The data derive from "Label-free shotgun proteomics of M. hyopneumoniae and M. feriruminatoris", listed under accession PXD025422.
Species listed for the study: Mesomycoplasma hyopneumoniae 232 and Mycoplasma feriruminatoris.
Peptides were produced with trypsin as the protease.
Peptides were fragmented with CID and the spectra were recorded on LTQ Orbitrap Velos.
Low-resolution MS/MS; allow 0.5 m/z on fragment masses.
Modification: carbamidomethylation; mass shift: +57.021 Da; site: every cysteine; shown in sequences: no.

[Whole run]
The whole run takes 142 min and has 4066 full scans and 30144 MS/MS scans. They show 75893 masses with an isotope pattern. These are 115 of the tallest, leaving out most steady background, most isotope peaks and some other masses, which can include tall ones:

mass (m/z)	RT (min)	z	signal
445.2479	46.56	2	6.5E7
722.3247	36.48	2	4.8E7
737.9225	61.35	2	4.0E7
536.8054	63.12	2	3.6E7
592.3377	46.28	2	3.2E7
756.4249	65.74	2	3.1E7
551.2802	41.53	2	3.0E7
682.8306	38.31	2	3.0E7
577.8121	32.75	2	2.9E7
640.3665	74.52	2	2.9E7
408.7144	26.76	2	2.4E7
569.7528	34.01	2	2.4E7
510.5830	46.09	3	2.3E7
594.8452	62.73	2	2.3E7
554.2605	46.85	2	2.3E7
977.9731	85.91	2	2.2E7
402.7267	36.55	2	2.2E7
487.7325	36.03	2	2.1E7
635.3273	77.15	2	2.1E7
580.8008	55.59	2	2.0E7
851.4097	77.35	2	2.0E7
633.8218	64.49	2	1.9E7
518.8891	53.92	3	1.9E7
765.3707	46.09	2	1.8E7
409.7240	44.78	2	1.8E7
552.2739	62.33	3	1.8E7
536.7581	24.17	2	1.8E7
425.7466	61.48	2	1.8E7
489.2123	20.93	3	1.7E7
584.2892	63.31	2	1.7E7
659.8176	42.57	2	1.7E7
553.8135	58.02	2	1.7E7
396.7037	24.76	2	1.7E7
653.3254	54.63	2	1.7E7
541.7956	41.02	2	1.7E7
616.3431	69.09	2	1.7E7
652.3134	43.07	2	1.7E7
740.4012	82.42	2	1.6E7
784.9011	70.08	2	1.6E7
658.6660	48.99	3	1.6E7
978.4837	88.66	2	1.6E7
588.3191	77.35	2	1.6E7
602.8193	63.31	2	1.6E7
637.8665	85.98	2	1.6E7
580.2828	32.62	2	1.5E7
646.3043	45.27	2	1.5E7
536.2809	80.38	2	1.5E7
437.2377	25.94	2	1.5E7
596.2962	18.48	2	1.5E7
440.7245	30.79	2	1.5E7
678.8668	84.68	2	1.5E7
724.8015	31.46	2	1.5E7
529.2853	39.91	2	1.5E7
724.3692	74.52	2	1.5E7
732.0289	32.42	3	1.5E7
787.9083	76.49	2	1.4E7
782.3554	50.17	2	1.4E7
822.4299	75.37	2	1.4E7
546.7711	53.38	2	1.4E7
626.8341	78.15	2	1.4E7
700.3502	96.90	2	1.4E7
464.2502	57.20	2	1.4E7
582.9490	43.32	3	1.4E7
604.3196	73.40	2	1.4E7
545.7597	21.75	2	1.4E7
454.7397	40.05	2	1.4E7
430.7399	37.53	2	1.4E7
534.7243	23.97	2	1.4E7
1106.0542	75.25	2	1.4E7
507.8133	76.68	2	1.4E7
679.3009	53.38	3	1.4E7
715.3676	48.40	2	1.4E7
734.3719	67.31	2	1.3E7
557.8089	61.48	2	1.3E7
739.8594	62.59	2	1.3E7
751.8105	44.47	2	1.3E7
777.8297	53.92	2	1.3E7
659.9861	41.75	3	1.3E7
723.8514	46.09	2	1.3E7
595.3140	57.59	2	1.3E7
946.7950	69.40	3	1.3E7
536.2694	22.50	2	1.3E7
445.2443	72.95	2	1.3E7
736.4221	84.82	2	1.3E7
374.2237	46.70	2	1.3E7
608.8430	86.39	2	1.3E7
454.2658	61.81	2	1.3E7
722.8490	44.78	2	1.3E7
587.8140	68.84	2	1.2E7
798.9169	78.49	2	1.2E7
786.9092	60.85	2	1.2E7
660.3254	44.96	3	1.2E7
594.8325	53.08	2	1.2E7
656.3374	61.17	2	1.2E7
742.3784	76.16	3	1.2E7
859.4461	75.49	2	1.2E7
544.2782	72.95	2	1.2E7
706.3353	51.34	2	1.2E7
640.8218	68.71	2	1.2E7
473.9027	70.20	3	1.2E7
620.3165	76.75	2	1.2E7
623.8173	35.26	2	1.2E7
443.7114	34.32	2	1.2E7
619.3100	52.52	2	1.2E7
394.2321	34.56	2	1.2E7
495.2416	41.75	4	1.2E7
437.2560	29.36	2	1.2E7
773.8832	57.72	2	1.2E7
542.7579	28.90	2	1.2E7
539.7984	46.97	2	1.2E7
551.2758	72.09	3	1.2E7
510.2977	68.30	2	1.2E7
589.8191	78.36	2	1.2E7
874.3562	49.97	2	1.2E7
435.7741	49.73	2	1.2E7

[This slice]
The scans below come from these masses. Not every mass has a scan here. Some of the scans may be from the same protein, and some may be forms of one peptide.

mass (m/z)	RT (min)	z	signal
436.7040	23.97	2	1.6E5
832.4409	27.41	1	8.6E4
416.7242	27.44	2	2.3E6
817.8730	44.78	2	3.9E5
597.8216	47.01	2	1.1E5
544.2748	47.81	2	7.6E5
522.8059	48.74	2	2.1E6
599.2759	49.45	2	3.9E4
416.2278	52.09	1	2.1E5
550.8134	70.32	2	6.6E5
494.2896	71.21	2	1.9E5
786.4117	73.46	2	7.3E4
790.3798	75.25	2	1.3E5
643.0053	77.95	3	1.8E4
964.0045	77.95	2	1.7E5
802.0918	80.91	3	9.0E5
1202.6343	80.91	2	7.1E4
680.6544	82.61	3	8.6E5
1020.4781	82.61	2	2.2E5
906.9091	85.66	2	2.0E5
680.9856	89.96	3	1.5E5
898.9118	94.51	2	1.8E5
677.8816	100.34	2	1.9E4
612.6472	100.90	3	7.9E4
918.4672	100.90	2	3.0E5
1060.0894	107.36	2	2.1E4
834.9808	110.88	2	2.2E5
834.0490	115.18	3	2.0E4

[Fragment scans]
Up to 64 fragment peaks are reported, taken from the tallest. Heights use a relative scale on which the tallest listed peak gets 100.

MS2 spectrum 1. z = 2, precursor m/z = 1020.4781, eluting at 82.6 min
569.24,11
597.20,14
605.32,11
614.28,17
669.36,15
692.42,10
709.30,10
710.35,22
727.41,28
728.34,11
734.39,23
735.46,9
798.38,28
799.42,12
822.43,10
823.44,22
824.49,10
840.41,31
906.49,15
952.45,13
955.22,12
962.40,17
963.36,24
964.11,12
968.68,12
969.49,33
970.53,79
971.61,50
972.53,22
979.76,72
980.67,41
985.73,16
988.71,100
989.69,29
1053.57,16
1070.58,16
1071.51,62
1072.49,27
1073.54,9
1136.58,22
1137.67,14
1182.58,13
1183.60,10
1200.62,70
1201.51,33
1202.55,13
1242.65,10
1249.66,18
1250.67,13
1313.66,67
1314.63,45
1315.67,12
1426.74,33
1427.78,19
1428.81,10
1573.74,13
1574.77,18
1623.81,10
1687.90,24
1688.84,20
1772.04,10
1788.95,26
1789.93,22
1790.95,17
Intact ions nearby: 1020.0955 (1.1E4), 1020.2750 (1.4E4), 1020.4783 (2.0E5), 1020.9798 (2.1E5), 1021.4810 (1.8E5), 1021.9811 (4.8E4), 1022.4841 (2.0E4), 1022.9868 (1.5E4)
Peptide matches:
  NHTNFLLETGDEYLM(+15.99)AR (0.99)
Peak assignments:
* 597.20 = b5-NH3
* 614.28 = b5
* 669.36 = y5
* 709.30 = b6-H2O
* 710.35 = b6-NH3
* 727.41 = b6
* 728.34 = b6 M+1
* 798.38 = y6
* 799.42 = y6 M+1
* 822.43 = b7-H2O
* 823.44 = b7-NH3
* 824.49 = b7-NH3 M+1
* 840.41 = b7
* 952.45 = y8-H2O or b8-NH3
* 969.49 = b8
* 970.53 = y8
* 971.61 = y8 M+1
* 1053.57 = b9-NH3
* 1070.58 = b9
* 1071.51 = y9
* 1072.49 = y9 M+1
* 1182.58 = y10-H2O
* 1183.60 = y10-H2O M+1
* 1200.62 = y10
* 1201.51 = y10 M+1
* 1242.65 = b11
* 1313.66 = y11
* 1314.63 = y11 M+1
* 1426.74 = y12
* 1427.78 = y12 M+1
* 1573.74 = y13
* 1687.90 = y14
* 1688.84 = y14 M+1
* 1788.95 = y15
* 1789.93 = y15 M+1

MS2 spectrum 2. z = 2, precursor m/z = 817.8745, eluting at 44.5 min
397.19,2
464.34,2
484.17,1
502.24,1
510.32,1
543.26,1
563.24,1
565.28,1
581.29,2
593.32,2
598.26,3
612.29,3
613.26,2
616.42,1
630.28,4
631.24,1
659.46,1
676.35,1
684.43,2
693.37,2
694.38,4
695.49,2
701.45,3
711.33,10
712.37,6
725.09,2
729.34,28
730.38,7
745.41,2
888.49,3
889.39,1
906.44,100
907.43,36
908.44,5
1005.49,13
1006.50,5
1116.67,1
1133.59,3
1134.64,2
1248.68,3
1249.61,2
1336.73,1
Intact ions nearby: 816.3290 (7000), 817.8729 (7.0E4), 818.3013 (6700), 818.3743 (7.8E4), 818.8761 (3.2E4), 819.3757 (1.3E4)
Peptide matches:
  ADLSDQVPDTESETK (0.99)
Peak assignments:
* 593.32 = y5
* 612.29 = b6-H2O
* 630.28 = b6
* 631.24 = b6 M+1
* 694.38 = y6
* 695.49 = y6 M+1
* 701.45 = a7
* 711.33 = b7-H2O
* 725.09 = y13++
* 729.34 = b7
* 730.38 = b7 M+1
* 888.49 = y8-H2O
* 906.44 = y8
* 907.43 = y8 M+1
* 1005.49 = y9
* 1006.50 = y9 M+1
* 1133.59 = y10
* 1134.64 = y10 M+1
* 1248.68 = y11
* 1249.61 = y11 M+1

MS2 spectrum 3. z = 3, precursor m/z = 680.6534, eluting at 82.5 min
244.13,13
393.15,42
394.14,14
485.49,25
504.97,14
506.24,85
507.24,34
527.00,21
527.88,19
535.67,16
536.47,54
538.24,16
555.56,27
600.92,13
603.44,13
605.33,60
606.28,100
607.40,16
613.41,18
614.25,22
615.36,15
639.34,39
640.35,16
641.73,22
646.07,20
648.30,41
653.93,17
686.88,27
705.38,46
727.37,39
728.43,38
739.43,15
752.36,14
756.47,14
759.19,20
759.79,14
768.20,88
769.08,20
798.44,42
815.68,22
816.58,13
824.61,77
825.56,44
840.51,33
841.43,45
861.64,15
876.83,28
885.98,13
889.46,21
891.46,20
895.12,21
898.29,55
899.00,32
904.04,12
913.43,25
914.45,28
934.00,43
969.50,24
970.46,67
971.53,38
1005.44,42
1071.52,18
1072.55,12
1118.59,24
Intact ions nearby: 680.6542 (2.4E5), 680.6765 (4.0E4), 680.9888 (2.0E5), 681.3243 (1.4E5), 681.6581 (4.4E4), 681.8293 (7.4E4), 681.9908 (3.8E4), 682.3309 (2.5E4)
The same neutral mass as scan 1, in a different charge state and at about the same time. Shared peaks include scan 1's b5, b6, b7, b8, y6, y8 and y9.
Peptide matches:
  NHTNFLLETGDEYLM(+15.99)AR (0.99)
Peak assignments:
* 393.15 = y3
* 394.14 = y3 M+1
* 485.49 = b8++
* 506.24 = y4
* 507.24 = y4 M+1
* 536.47 = y9++
* 600.92 = y10++
* 614.25 = b5
* 727.37 = b6
* 768.20 = b13++
* 798.44 = y6
* 824.61 = b14++
* 840.51 = b7
* 885.98 = y15-H2O++
* 895.12 = y15++
* 898.29 = b15++
* 913.43 = y7
* 969.50 = b8
* 970.46 = y8
* 971.53 = y8 M+1
* 1071.52 = y9
* 1072.55 = y9 M+1

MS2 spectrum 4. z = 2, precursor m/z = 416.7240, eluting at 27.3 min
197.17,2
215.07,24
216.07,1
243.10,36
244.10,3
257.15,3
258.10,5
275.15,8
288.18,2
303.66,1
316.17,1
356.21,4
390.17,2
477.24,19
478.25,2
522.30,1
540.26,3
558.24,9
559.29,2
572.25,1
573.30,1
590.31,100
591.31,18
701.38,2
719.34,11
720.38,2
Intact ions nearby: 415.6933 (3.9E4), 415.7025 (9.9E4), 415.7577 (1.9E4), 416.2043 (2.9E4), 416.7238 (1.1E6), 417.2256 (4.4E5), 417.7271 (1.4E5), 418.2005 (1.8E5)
Peptide matches:
  IEISDQK (0.95)
Peak assignments:
* 215.07 = a2
* 243.10 = b2
* 257.15 = y2-H2O
* 258.10 = y2-NH3
* 275.15 = y2
* 356.21 = b3
* 390.17 = y3
* 477.24 = y4
* 478.25 = y4 M+1
* 540.26 = b5-H2O
* 558.24 = b5
* 559.29 = b5 M+1
* 590.31 = y5
* 591.31 = y5 M+1
* 701.38 = y6-H2O
* 719.34 = y6
* 720.38 = y6 M+1

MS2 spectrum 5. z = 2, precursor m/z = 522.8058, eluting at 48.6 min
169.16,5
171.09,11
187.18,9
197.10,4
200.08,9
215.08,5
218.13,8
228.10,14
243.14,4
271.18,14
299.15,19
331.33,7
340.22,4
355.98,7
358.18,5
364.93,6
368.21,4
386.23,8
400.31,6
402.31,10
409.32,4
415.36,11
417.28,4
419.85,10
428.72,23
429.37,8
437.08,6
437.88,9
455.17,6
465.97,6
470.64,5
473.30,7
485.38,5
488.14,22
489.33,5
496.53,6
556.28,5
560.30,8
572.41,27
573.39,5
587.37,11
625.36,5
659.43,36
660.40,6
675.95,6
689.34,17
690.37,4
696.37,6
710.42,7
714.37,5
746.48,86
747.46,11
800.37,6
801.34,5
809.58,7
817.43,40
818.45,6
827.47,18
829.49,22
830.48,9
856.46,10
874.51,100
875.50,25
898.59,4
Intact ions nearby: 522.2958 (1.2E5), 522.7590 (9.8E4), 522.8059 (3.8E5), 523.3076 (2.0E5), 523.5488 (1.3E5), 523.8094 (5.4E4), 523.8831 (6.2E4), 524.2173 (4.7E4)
Peptide matches:
  GIGASSGIAIAK (0.99)
Peak assignments:
* 171.09 = b2
* 200.08 = a3 or y2-H2O
* 218.13 = y2
* 228.10 = b3
* 271.18 = a4
* 299.15 = b4
* 331.33 = y3
* 358.18 = a5
* 368.21 = b5-H2O
* 386.23 = b5
* 402.31 = y4
* 409.32 = y9++
* 428.72 = y10-H2O++
* 437.88 = y10++
* 455.17 = b6-H2O
* 473.30 = b6
* 572.41 = y6
* 573.39 = y6 M+1
* 625.36 = b8-H2O
* 659.43 = y7
* 660.40 = y7 M+1
* 696.37 = b9-H2O
* 714.37 = b9
* 746.48 = y8
* 747.46 = y8 M+1
* 800.37 = y9-NH3
* 817.43 = y9
* 818.45 = y9 M+1
* 827.47 = b10
* 856.46 = y10-H2O
* 874.51 = y10
* 875.50 = y10 M+1
* 898.59 = b11

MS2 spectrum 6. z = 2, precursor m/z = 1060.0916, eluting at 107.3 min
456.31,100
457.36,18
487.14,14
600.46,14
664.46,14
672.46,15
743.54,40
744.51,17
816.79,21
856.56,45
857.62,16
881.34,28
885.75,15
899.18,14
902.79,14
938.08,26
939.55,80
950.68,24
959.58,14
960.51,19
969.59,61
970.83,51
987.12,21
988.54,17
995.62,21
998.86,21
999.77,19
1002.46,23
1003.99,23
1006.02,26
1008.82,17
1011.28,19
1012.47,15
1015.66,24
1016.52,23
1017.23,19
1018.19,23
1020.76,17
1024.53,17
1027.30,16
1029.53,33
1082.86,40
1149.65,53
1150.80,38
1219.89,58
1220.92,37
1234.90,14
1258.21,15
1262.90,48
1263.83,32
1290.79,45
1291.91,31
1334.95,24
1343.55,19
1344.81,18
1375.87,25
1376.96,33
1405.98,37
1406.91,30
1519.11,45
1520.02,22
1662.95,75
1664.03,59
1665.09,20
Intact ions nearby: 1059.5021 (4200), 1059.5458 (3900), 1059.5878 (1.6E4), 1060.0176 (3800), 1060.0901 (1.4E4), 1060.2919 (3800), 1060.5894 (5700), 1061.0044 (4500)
Peptide matches:
  DELEILDAHILIATDPVLK isolated at M+1 (0.99)
Peak assignments:
* 456.31 = y4
* 457.36 = y4 M+1
* 487.14 = b4
* 600.46 = b5
* 672.46 = y6
* 743.54 = y7
* 744.51 = y7 M+1
* 816.79 = y15++
* 856.56 = y8
* 857.62 = y8 M+1
* 881.34 = y16++ or b8-H2O
* 969.59 = y9
* 1002.46 = y18++
* 1082.86 = y10
* 1149.65 = b10
* 1150.80 = b10 M+1
* 1219.89 = y11
* 1220.92 = y11 M+1
* 1262.90 = b11
* 1263.83 = b11 M+1
* 1290.79 = y12
* 1291.91 = y12 M+1
* 1375.87 = b12
* 1405.98 = y13
* 1406.91 = y13 M+1
* 1519.11 = y14
* 1520.02 = y14 M+1
* 1662.95 = b15
* 1664.03 = b15 M+1

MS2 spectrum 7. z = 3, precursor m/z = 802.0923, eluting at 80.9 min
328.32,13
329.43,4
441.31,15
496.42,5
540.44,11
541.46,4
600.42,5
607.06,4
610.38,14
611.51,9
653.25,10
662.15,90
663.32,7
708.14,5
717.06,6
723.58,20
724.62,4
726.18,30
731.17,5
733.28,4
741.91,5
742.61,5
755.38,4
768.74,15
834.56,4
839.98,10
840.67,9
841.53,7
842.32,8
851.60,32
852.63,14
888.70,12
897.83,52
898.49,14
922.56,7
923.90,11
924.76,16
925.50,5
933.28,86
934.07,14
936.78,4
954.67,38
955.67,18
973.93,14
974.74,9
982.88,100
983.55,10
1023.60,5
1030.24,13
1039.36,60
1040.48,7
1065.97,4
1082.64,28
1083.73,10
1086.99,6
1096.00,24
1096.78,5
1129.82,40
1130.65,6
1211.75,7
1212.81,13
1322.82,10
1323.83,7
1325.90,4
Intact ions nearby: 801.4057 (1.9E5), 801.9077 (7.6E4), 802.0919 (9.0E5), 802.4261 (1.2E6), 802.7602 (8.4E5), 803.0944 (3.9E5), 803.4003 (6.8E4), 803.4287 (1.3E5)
Peptide matches:
  DVIIVADDLKPSDTAQLNSYVK (0.99)
Peak assignments:
* 328.32 = b3
* 441.31 = b4
* 496.42 = y4
* 540.44 = b5
* 541.46 = b5 M+1
* 610.38 = y5
* 662.15 = y12++
* 717.06 = y13-H2O++
* 723.58 = y6
* 724.62 = y6 M+1
* 726.18 = y13++
* 741.91 = b14++
* 768.74 = b15-H2O++
* 834.56 = y7-NH3
* 839.98 = y15++
* 851.60 = y7
* 852.63 = y7 M+1
* 888.70 = y16-H2O++
* 897.83 = y16++
* 922.56 = y8
* 933.28 = y17++
* 954.67 = b9
* 955.67 = b9 M+1
* 982.88 = y18++
* 1023.60 = y9
* 1030.24 = y19-H2O++
* 1039.36 = y19++
* 1082.64 = b10
* 1083.73 = b10 M+1
* 1096.00 = y20++
* 1129.82 = b21++
* 1322.82 = y12
* 1323.83 = y12 M+1

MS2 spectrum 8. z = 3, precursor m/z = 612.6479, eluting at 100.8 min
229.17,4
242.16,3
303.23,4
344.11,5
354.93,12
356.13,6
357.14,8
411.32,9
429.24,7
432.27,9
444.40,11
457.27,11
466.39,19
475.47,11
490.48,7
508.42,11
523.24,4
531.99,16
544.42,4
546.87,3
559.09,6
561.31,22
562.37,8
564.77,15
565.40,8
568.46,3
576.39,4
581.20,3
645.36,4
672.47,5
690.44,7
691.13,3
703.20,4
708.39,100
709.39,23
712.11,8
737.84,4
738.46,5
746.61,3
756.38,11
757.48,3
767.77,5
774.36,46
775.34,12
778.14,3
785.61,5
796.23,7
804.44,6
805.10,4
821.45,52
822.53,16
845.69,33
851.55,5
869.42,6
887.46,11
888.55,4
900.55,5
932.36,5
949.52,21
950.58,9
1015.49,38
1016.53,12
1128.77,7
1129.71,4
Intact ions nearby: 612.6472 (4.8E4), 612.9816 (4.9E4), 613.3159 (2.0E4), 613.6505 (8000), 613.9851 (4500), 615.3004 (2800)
Peptide matches:
  VEDISTEIQIFEEGVK (0.99)
Peak assignments:
* 303.23 = y3
* 344.11 = b3
* 354.93 = y6++
* 411.32 = y7++
* 429.24 = a4
* 432.27 = y4
* 444.40 = b8++
* 457.27 = b4
* 466.39 = y8-H2O++
* 475.47 = y8++
* 508.42 = b9++
* 531.99 = y9++
* 561.31 = y5
* 562.37 = y5 M+1
* 564.77 = b10++
* 645.36 = b6
* 708.39 = y6
* 709.39 = y6 M+1
* 756.38 = b7-H2O
* 757.48 = b7-H2O M+1
* 774.36 = b7
* 775.34 = b7 M+1
* 821.45 = y7
* 822.53 = y7 M+1
* 845.69 = b15++
* 887.46 = b8
* 888.55 = b8 M+1
* 949.52 = y8
* 950.58 = y8 M+1
* 1015.49 = b9
* 1016.53 = b9 M+1

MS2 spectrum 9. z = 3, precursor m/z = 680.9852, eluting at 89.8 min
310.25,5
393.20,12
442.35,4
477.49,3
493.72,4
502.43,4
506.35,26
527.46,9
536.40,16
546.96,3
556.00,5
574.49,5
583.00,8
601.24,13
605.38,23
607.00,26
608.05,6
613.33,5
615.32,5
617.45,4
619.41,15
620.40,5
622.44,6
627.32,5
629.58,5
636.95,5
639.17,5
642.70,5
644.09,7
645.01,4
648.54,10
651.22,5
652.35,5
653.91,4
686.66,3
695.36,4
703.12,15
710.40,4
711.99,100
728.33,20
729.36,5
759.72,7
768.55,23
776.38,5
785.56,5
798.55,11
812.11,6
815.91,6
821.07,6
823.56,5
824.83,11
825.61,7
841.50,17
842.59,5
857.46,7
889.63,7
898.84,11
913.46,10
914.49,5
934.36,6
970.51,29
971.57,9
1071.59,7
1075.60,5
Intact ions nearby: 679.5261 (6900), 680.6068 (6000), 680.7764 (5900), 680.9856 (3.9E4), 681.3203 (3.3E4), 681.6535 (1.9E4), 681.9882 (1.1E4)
Relative to scan 3, the neutral mass is about 1.00 Da heavier. Recurring here: scan 3's b13++, b14++, y3, y4, y6, y7 and y10++.
Peptide matches:
  N(+0.98)HTNFLLETGDEYLM(+15.99)AR (0.75)
  NHTN(+0.98)FLLETGDEYLM(+15.99)AR (0.20)
The doubt is over which residue is modified.
Peak assignments (best match):
* 393.20 = y3
* 506.35 = y4
* 527.46 = b9-H2O++ or y9-H2O++
* 536.40 = y9++ or b9++
* 601.24 = y10++
* 615.32 = b5
* 622.44 = b11++
* 648.54 = y11-H2O++
* 652.35 = y5-NH3
* 710.40 = b6-H2O
* 728.33 = b6
* 729.36 = b6 M+1
* 768.55 = b13++
* 798.55 = y6
* 823.56 = b7-H2O
* 824.83 = b14++
* 841.50 = b7
* 842.59 = b7 M+1
* 898.84 = b15++
* 913.46 = y7
* 914.49 = y7 M+1
* 970.51 = y8 or b8

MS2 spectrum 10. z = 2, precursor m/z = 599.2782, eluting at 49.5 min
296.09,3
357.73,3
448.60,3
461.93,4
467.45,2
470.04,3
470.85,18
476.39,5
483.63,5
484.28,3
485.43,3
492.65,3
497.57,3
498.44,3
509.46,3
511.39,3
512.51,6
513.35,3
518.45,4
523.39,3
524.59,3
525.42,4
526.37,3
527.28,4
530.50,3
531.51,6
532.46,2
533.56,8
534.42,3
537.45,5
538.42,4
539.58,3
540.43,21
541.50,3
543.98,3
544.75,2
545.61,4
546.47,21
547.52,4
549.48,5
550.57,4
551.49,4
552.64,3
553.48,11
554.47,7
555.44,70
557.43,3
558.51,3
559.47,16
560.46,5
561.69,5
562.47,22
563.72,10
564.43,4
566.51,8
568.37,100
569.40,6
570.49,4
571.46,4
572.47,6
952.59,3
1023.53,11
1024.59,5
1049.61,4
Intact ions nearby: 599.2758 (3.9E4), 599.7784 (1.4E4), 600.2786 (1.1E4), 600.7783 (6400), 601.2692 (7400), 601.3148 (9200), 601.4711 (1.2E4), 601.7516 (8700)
Peptide matches: not identified

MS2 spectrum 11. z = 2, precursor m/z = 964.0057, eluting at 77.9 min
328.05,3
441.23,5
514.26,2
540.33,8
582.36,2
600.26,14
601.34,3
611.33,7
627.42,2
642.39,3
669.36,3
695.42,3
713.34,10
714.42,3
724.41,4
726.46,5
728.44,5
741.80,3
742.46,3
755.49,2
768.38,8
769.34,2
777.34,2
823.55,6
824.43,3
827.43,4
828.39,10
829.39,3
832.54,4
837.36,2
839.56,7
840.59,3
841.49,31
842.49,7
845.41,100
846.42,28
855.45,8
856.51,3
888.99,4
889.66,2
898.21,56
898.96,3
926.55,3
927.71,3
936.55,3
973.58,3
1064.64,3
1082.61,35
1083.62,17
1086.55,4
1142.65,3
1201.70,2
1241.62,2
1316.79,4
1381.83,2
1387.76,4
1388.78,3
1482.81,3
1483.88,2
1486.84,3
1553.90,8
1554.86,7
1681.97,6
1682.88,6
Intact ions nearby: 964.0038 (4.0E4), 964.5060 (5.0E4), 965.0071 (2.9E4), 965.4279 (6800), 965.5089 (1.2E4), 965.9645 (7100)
Against scan 7, this peptide measures about 477.26 Da lighter. Shared peaks include that scan's b4, b5 and b10. Moved by the same mass: scan 7's y12 to 845.41 (y8 here).
Peptide matches:
  DVIIVADDLKPSDTAQLN (0.99)
Peak assignments:
* 441.23 = b4
* 540.33 = b5
* 611.33 = b6
* 726.46 = b7
* 823.55 = b8-H2O
* 827.43 = y8-H2O
* 828.39 = y8-NH3
* 829.39 = y8-NH3 M+1
* 841.49 = b8
* 842.49 = b8 M+1
* 845.41 = y8
* 846.42 = y8 M+1
* 898.21 = b17++
* 926.55 = a9
* 936.55 = b9-H2O
* 973.58 = y9
* 1064.64 = b10-H2O
* 1082.61 = b10
* 1083.62 = b10 M+1
* 1086.55 = y10
* 1201.70 = y11
* 1316.79 = y12
* 1381.83 = b13
* 1387.76 = y13
* 1388.78 = y13 M+1
* 1482.81 = b14
* 1483.88 = b14 M+1
* 1486.84 = y14
* 1553.90 = b15
* 1554.86 = b15 M+1
* 1681.97 = b16
* 1682.88 = b16 M+1

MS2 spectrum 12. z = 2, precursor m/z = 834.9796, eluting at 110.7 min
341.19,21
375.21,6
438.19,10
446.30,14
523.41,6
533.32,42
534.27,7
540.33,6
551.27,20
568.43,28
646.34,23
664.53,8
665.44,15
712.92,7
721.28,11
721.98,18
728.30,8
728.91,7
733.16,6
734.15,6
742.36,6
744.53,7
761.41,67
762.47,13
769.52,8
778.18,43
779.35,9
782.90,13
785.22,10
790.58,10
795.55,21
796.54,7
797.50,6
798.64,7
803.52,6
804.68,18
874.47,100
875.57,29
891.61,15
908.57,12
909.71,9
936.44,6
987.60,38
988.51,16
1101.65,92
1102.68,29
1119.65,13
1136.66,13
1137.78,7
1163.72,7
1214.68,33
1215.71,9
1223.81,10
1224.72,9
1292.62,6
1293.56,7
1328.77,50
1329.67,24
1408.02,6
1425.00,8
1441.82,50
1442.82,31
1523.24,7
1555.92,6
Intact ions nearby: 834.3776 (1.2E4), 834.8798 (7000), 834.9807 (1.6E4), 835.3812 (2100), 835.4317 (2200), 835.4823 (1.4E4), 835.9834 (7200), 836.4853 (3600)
Peptide matches:
  NILNLNILDLSAIDK (0.99)
Peak assignments:
* 341.19 = b3
* 375.21 = y3
* 438.19 = b4-NH3
* 446.30 = y4
* 533.32 = y5
* 534.27 = y5 M+1
* 540.33 = a5
* 551.27 = b5-NH3 or y10++
* 568.43 = b5
* 646.34 = y6
* 664.53 = b6-H2O
* 665.44 = b6-NH3
* 744.53 = y7-NH3
* 761.41 = y7
* 762.47 = y7 M+1
* 778.18 = y14++
* 795.55 = b7
* 796.54 = b7 M+1
* 874.47 = y8
* 875.57 = y8 M+1
* 891.61 = b8-NH3
* 908.57 = b8
* 909.71 = b8 M+1
* 987.60 = y9
* 988.51 = y9 M+1
* 1101.65 = y10
* 1102.68 = y10 M+1
* 1119.65 = b10-NH3
* 1136.66 = b10
* 1137.78 = b10 M+1
* 1214.68 = y11
* 1215.71 = y11 M+1
* 1223.81 = b11
* 1224.72 = b11 M+1
* 1328.77 = y12
* 1329.67 = y12 M+1
* 1408.02 = b13
* 1441.82 = y13
* 1442.82 = y13 M+1

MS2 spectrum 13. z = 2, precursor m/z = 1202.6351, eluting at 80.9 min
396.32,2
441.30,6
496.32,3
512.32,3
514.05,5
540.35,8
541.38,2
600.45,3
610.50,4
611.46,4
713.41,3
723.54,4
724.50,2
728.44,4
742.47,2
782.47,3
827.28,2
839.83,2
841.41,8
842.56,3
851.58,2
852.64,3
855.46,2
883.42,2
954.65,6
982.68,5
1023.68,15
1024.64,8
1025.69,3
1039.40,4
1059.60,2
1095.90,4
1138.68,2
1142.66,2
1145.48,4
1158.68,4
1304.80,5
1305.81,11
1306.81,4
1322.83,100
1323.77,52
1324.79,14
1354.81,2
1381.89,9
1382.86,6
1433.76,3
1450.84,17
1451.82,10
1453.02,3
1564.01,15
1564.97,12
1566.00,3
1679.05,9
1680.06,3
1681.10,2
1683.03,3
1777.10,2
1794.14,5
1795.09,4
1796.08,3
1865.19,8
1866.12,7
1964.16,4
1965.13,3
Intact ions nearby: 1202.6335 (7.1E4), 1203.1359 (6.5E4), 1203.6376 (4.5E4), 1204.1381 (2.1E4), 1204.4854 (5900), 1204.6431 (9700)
Same neutral mass as scan 7, at another charge and at about the same time. Recurring here: that scan's y5, y6, y7, y9, y12, y18++, y19++ and y20++.
Peptide matches:
  DVIIVADDLKPSDTAQLNSYVK (0.99)
Peak assignments:
* 441.30 = b4
* 496.32 = y4
* 540.35 = b5
* 541.38 = b5 M+1
* 610.50 = y5
* 611.46 = b6
* 723.54 = y6
* 724.50 = y6 M+1
* 782.47 = y14++
* 851.58 = y7
* 954.65 = b9
* 982.68 = y18++
* 1023.68 = y9
* 1024.64 = y9 M+1
* 1039.40 = y19++
* 1095.90 = y20++
* 1138.68 = y10
* 1145.48 = y21++
* 1304.80 = y12-H2O
* 1305.81 = y12-NH3
* 1306.81 = y12-NH3 M+1
* 1322.83 = y12
* 1323.77 = y12 M+1
* 1381.89 = b13
* 1382.86 = b13 M+1
* 1433.76 = y13-NH3
* 1450.84 = y13
* 1451.82 = y13 M+1
* 1564.01 = y14
* 1564.97 = y14 M+1
* 1679.05 = y15
* 1680.06 = y15 M+1
* 1777.10 = b17-H2O
* 1794.14 = y16
* 1795.09 = b17
* 1796.08 = b17 M+1
* 1865.19 = y17
* 1866.12 = y17 M+1
* 1964.16 = y18
* 1965.13 = y18 M+1

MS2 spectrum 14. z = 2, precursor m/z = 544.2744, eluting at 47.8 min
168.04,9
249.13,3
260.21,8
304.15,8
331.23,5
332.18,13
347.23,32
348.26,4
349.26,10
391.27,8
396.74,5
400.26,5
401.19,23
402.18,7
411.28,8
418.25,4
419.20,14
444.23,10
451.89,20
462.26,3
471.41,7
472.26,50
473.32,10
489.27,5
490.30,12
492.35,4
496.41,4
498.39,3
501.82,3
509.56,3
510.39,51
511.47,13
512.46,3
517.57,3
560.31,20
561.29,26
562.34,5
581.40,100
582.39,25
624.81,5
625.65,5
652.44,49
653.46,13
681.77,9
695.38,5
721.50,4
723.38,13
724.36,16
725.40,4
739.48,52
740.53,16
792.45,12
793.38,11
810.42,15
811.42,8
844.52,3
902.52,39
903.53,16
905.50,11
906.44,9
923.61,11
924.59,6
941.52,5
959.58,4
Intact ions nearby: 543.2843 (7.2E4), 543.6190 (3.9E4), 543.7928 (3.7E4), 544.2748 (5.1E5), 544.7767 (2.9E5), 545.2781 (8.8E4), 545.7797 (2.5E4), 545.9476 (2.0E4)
Peptide matches:
  QGYSAAYSLK (0.99)
Peak assignments:
* 260.21 = y2
* 331.23 = b3-H2O
* 332.18 = b3-NH3
* 347.23 = y3
* 349.26 = b3
* 418.25 = b4-H2O
* 419.20 = b4-NH3
* 451.89 = y8++
* 489.27 = b5-H2O
* 490.30 = b5-NH3
* 492.35 = y4-H2O
* 510.39 = y4
* 511.47 = y4 M+1
* 560.31 = b6-H2O
* 561.29 = b6-NH3
* 562.34 = b6-NH3 M+1
* 581.40 = y5
* 582.39 = y5 M+1
* 652.44 = y6
* 653.46 = y6 M+1
* 721.50 = y7-H2O
* 723.38 = b7-H2O
* 724.36 = b7-NH3
* 725.40 = b7-NH3 M+1
* 739.48 = y7
* 740.53 = y7 M+1
* 810.42 = b8-H2O
* 902.52 = y8
* 903.53 = y8 M+1
* 959.58 = y9

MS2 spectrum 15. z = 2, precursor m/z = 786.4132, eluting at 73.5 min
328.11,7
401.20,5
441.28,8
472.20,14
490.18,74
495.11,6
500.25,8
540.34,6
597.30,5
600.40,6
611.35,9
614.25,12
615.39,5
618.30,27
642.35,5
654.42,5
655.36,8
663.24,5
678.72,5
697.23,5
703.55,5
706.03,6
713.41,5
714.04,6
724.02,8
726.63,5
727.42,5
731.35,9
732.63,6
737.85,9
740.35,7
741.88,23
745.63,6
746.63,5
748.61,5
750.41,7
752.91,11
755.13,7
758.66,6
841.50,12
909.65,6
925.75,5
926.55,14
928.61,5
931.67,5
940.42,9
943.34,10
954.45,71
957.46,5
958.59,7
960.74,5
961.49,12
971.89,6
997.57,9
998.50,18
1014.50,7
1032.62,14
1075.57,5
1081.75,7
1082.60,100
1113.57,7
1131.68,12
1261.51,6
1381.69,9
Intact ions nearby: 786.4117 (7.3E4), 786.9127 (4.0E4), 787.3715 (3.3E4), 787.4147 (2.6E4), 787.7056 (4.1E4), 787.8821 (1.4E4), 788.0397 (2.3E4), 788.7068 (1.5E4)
Relative to scan 11, the neutral mass is about 355.19 Da lighter. Recurring here: that scan's b4, b5, b6, b8, b10 and b13. Shifted by that mass: that scan's y8 to 490.18 (y5 here), y9 to 618.30 (y6 here), y10 to 731.35 (y7 here), y12 to 961.49 (y9 here), y13 to 1032.62 (y10 here).
Peptide matches:
  DVIIVADDLKPSDTA (0.99)
Peak assignments:
* 328.11 = b3
* 441.28 = b4
* 472.20 = y5-H2O or y9-H2O++
* 490.18 = y5
* 540.34 = b5
* 611.35 = b6
* 618.30 = y6
* 713.41 = y7-H2O
* 731.35 = y7
* 741.88 = b14++
* 841.50 = b8
* 926.55 = a9
* 943.34 = y9-H2O
* 954.45 = b9
* 961.49 = y9
* 1014.50 = y10-H2O
* 1032.62 = y10
* 1082.60 = b10
* 1113.57 = y11-H2O
* 1131.68 = y11
* 1381.69 = b13

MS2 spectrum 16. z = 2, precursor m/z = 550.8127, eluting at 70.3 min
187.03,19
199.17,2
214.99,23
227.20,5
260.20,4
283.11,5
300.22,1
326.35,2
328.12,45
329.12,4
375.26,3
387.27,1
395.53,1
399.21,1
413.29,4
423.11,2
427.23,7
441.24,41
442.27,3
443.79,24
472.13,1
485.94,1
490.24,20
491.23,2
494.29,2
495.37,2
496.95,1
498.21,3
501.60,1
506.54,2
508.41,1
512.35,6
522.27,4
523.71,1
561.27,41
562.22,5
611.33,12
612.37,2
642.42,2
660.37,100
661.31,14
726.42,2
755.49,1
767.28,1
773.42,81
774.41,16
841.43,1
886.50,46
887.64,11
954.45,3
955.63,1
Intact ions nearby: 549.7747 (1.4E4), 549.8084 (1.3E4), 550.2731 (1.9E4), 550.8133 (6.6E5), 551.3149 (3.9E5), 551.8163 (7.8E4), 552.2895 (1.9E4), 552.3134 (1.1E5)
Against scan 15, this peptide measures about 471.20 Da lighter. The peaks in common include that scan's b3, b4, b6, b8 and b9. Moved by the same mass: that scan's y7 to 260.20 (y2 here), y9 to 490.24 (y4 here), y10 to 561.27 (y5 here), y11 to 660.37 (y6 here).
Peptide matches:
  DVIIVADDLK (0.99)
Peak assignments:
* 187.03 = a2
* 214.99 = b2
* 260.20 = y2
* 328.12 = b3
* 375.26 = y3
* 413.29 = a4
* 423.11 = b4-H2O
* 441.24 = b4
* 442.27 = b4 M+1
* 443.79 = y8++
* 490.24 = y4
* 491.23 = y4 M+1
* 512.35 = a5
* 522.27 = b5-H2O
* 561.27 = y5
* 562.22 = y5 M+1
* 611.33 = b6
* 612.37 = b6 M+1
* 660.37 = y6
* 661.31 = y6 M+1
* 726.42 = b7
* 773.42 = y7
* 774.41 = y7 M+1
* 841.43 = b8
* 886.50 = y8
* 887.64 = y8 M+1
* 954.45 = b9
* 955.63 = b9 M+1

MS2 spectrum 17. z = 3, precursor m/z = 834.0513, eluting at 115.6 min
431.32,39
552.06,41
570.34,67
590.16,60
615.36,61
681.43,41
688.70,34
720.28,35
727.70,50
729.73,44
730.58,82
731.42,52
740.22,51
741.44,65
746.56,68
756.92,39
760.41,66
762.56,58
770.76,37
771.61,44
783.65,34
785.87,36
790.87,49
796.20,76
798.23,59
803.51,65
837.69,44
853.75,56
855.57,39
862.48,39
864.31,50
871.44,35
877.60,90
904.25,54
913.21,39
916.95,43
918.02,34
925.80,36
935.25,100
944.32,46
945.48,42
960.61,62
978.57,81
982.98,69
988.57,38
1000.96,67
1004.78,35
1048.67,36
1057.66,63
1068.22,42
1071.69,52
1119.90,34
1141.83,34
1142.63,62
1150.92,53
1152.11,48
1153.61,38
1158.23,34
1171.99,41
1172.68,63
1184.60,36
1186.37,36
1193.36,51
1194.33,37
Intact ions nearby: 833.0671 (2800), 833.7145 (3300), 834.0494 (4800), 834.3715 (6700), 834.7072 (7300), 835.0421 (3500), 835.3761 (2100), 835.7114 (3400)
Peptide matches: no confident match

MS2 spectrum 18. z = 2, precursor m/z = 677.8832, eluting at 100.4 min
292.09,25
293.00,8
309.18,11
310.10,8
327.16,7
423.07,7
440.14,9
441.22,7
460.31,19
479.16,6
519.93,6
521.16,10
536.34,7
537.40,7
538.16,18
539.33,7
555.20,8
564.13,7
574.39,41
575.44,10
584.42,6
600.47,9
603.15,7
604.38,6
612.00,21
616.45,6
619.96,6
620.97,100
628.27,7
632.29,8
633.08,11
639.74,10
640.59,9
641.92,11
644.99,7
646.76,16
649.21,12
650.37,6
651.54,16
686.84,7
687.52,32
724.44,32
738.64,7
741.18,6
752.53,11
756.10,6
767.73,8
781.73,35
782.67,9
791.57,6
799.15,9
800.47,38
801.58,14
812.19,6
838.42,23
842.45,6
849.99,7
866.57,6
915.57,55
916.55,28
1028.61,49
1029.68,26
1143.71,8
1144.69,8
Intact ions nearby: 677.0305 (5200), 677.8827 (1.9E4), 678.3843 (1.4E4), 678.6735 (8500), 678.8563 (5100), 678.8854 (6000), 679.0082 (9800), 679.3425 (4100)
Peptide matches:
  NPDLDLLNSLIK (0.99)
Peak assignments:
* 309.18 = b3-H2O
* 327.16 = b3
* 423.07 = b4-NH3
* 440.14 = b4
* 460.31 = y4
* 538.16 = b5-NH3
* 539.33 = b5-NH3 M+1
* 555.20 = b5
* 574.39 = y5
* 575.44 = y5 M+1
* 612.00 = y11-H2O++
* 620.97 = y11++
* 687.52 = y6
* 800.47 = y7
* 801.58 = y7 M+1
* 915.57 = y8
* 916.55 = y8 M+1
* 1028.61 = y9
* 1029.68 = y9 M+1
* 1143.71 = y10

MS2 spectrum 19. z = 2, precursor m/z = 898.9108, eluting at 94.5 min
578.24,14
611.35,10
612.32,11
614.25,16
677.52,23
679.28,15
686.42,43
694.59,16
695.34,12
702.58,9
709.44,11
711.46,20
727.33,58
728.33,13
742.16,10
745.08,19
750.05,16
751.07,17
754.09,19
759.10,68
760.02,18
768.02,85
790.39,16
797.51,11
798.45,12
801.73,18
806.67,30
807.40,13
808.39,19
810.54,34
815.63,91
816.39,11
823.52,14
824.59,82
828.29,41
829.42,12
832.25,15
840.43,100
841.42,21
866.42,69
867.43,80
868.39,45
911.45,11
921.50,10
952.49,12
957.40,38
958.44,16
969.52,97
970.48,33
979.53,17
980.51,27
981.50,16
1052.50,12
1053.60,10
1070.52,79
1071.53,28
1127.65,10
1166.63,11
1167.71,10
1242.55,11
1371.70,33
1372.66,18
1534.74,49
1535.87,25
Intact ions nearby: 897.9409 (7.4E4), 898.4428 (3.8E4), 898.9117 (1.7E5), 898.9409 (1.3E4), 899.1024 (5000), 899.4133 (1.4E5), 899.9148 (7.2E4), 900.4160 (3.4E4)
Against scan 3, this peptide measures about 243.13 Da lighter. Shared peaks include that scan's b5, b7, b8, b13++ and b14++. Shifted by that mass: scan 3's y9 to 828.29 (y7 here).
Peptide matches:
  NHTNFLLETGDEYLM (0.99)
Peak assignments:
* 614.25 = b5
* 686.42 = b12++
* 709.44 = b6-H2O
* 727.33 = y6 or b6
* 768.02 = b13++
* 823.52 = b7-NH3
* 824.59 = b14++
* 828.29 = y7
* 829.42 = y7 M+1
* 840.43 = b7
* 841.42 = b7 M+1
* 952.49 = b8-NH3
* 957.40 = y8
* 958.44 = y8 M+1
* 969.52 = b8
* 970.48 = b8 M+1
* 1052.50 = b9-H2O or y9-H2O
* 1070.52 = y9
* 1071.53 = y9 M+1
* 1127.65 = b10
* 1242.55 = b11
* 1371.70 = b12
* 1372.66 = b12 M+1
* 1534.74 = b13
* 1535.87 = b13 M+1

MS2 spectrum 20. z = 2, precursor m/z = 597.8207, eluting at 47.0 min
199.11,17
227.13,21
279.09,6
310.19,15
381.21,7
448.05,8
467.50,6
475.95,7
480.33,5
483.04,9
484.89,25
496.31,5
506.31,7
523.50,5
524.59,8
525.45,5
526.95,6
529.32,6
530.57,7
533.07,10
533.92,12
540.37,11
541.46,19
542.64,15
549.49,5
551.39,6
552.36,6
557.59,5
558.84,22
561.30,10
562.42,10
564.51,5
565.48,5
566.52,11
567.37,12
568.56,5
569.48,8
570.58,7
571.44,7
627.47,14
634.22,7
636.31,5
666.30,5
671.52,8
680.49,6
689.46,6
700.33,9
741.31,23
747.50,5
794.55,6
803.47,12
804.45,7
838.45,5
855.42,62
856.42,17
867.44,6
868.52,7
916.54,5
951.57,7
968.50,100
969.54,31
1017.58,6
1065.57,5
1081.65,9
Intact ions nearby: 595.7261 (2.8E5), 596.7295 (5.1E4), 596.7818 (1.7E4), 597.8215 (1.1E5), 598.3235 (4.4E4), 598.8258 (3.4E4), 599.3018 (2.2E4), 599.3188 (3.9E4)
Peptide matches:
  ILINNSTEYK (0.98)
Peak assignments:
* 199.11 = a2
* 227.13 = b2
* 310.19 = y2
* 484.89 = y8++
* 540.37 = y4
* 541.46 = y9++
* 551.39 = b5-NH3
* 627.47 = y5
* 741.31 = y6
* 838.45 = y7-NH3
* 855.42 = y7
* 856.42 = y7 M+1
* 867.44 = b8-H2O
* 868.52 = b8-NH3
* 968.50 = y8
* 969.54 = y8 M+1
* 1081.65 = y9

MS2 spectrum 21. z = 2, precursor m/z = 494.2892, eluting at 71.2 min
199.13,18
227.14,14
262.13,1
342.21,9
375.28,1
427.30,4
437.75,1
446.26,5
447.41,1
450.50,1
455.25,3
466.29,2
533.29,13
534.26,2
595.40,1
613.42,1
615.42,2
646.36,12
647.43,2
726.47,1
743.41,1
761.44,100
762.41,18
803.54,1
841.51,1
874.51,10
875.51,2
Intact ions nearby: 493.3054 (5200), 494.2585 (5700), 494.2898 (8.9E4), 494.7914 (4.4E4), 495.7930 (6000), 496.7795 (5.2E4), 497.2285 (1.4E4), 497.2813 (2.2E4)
Relative to scan 12, this peptide measures about 681.38 Da lighter. Shared peaks include that scan's y4, y5, y6, y7 and y8. Moved by the same mass: scan 12's b8 to 227.14 (b2 here), b10 to 455.25 (b4 here), b13 to 726.47 (b7 here).
Peptide matches:
  ILDLSAIDK (0.99)
Peak assignments:
* 199.13 = a2
* 227.14 = b2
* 262.13 = y2
* 342.21 = b3
* 427.30 = a4
* 446.26 = y4
* 447.41 = y4 M+1
* 455.25 = b4
* 533.29 = y5
* 534.26 = y5 M+1
* 595.40 = b6-H2O
* 646.36 = y6
* 647.43 = y6 M+1
* 726.47 = b7
* 743.41 = y7-H2O
* 761.44 = y7
* 762.41 = y7 M+1
* 841.51 = b8
* 874.51 = y8
* 875.51 = y8 M+1

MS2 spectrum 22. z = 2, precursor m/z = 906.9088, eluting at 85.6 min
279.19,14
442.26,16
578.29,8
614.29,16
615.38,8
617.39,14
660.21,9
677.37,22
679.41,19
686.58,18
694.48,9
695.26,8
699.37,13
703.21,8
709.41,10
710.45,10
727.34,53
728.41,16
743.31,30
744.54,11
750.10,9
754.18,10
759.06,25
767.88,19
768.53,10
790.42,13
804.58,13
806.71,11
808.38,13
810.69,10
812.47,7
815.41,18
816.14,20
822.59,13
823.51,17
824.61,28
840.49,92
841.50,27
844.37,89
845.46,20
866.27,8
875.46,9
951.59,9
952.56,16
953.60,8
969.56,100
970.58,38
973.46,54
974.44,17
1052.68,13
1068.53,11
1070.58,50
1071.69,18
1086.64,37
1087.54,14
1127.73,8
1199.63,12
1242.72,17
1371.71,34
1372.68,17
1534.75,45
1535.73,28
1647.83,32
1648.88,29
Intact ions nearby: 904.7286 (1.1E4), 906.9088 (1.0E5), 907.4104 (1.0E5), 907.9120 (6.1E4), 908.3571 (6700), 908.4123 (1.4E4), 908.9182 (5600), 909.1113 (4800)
Compared with scan 19, this peptide measures about 16.00 Da heavier. Recurring here: scan 19's b7, b8, b10, b11, b12, b13, b13++ and b14++. Shifted by that mass: that scan's y7 to 844.37, y8 to 973.46, y9 to 1086.64.
Peptide matches:
  NHTNFLLETGDEYLM(+15.99) (0.99)
Peak assignments:
* 279.19 = y2
* 442.26 = y3
* 614.29 = b5
* 615.38 = b5 M+1
* 699.37 = a6
* 709.41 = b6-H2O
* 710.45 = b6-NH3
* 727.34 = b6
* 728.41 = b6 M+1
* 743.31 = y6
* 767.88 = b13++
* 812.47 = a7
* 822.59 = b7-H2O
* 823.51 = b7-NH3
* 824.61 = b14++
* 840.49 = b7
* 841.50 = b7 M+1
* 844.37 = y7
* 845.46 = y7 M+1
* 951.59 = b8-H2O
* 952.56 = b8-NH3
* 953.60 = b8-NH3 M+1
* 969.56 = b8
* 970.58 = b8 M+1
* 973.46 = y8
* 974.44 = y8 M+1
* 1052.68 = b9-H2O
* 1068.53 = y9-H2O
* 1070.58 = b9
* 1071.69 = b9 M+1
* 1086.64 = y9
* 1087.54 = y9 M+1
* 1127.73 = b10
* 1199.63 = y10
* 1242.72 = b11
* 1371.71 = b12
* 1372.68 = b12 M+1
* 1534.75 = b13
* 1535.73 = b13 M+1
* 1647.83 = b14
* 1648.88 = b14 M+1

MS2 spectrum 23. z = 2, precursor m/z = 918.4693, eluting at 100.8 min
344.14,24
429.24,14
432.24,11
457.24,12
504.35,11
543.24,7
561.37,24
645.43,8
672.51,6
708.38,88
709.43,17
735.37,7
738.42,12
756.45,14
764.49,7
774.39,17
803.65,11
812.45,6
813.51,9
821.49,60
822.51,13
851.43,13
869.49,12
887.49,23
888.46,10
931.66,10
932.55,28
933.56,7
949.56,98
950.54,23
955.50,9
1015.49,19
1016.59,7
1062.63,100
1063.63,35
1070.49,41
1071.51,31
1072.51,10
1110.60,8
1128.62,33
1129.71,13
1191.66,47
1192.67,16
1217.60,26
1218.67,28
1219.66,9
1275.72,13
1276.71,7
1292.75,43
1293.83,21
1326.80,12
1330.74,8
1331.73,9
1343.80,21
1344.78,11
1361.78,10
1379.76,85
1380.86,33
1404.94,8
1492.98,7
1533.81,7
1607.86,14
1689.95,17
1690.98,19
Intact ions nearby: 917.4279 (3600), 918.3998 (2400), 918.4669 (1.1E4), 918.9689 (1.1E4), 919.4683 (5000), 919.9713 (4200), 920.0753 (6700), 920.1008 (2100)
The same neutral mass as scan 8, in a different charge state and at about the same time. Recurring here: scan 8's b7, b8, b9, y4, y5, y6, y7 and y8.
Peptide matches:
  VEDISTEIQIFEEGVK (0.99)
Peak assignments:
* 344.14 = b3
* 429.24 = a4
* 432.24 = y4
* 457.24 = b4
* 543.24 = y5-H2O
* 561.37 = y5
* 645.43 = b6
* 708.38 = y6
* 709.43 = y6 M+1
* 756.45 = b7-H2O
* 774.39 = b7
* 821.49 = y7
* 822.51 = y7 M+1
* 869.49 = b8-H2O
* 887.49 = b8
* 888.46 = b8 M+1
* 932.55 = y8-NH3
* 933.56 = y8-NH3 M+1
* 949.56 = y8
* 950.54 = y8 M+1
* 1015.49 = b9
* 1016.59 = b9 M+1
* 1062.63 = y9
* 1063.63 = y9 M+1
* 1110.60 = b10-H2O
* 1128.62 = b10
* 1129.71 = b10 M+1
* 1191.66 = y10
* 1192.67 = y10 M+1
* 1275.72 = b11
* 1276.71 = b11 M+1
* 1292.75 = y11
* 1293.83 = y11 M+1
* 1361.78 = y12-H2O
* 1379.76 = y12
* 1380.86 = y12 M+1
* 1492.98 = y13
* 1533.81 = b13
* 1607.86 = y14
* 1689.95 = b15
* 1690.98 = b15 M+1

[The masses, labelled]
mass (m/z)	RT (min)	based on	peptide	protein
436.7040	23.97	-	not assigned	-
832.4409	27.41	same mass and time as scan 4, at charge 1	IEISDQK	ptsI
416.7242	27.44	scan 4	IEISDQK	ptsI
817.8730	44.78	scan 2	ADLSDQVPDTESETK	-
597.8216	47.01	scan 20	ILINNSTEYK	pr1
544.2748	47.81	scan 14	QGYSAAYSLK	ptsI
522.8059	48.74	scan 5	GIGASSGIAIAK	ptsI
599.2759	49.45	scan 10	not assigned	-
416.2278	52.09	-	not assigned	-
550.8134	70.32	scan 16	DVIIVADDLK	ptsI
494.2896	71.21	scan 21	ILDLSAIDK	ptsI
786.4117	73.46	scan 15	DVIIVADDLKPSDTA	ptsI
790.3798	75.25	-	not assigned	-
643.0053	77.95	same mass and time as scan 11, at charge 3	DVIIVADDLKPSDTAQLN	ptsI
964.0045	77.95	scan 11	DVIIVADDLKPSDTAQLN	ptsI
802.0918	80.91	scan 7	DVIIVADDLKPSDTAQLNSYVK	ptsI
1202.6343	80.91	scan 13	DVIIVADDLKPSDTAQLNSYVK	ptsI
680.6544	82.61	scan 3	NHTNFLLETGDEYLM(+15.99)AR	ptsI
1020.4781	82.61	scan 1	NHTNFLLETGDEYLM(+15.99)AR	ptsI
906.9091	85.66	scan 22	NHTNFLLETGDEYLM(+15.99)	ptsI
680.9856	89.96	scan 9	N(+0.98)HTNFLLETGDEYLM(+15.99)AR (site uncertain)	ptsI
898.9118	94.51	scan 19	NHTNFLLETGDEYLM	ptsI
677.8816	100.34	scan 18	NPDLDLLNSLIK	pr1
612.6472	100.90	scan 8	VEDISTEIQIFEEGVK	ptsI
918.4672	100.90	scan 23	VEDISTEIQIFEEGVK	ptsI
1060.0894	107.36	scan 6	DELEILDAHILIATDPVLK isolated at M+1	ptsI
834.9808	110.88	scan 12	NILNLNILDLSAIDK	ptsI
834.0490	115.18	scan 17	not assigned	-

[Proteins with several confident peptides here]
- Scans 1, 3, 4, 5, 6, 7, 8, 9, 11, 12, 13, 14, 15, 16, 19, 21, 22 and 23: 13 peptides of Phosphoenolpyruvate-protein phosphotransferase (ptsI, Q600I5, Mesomycoplasma hyopneumoniae). These scans cover residues 11-22, 31-53, 72-90, 99-108, 113-129 and 143-179 of its 578 residues.
- Scans 18 and 20: 2 peptides of ABC transporter ATP-binding protein multidrug resistance protein (pr1, Q5ZZR4, Mesomycoplasma hyopneumoniae). These scans cover residues 391-400 and 435-446 of its 536 residues.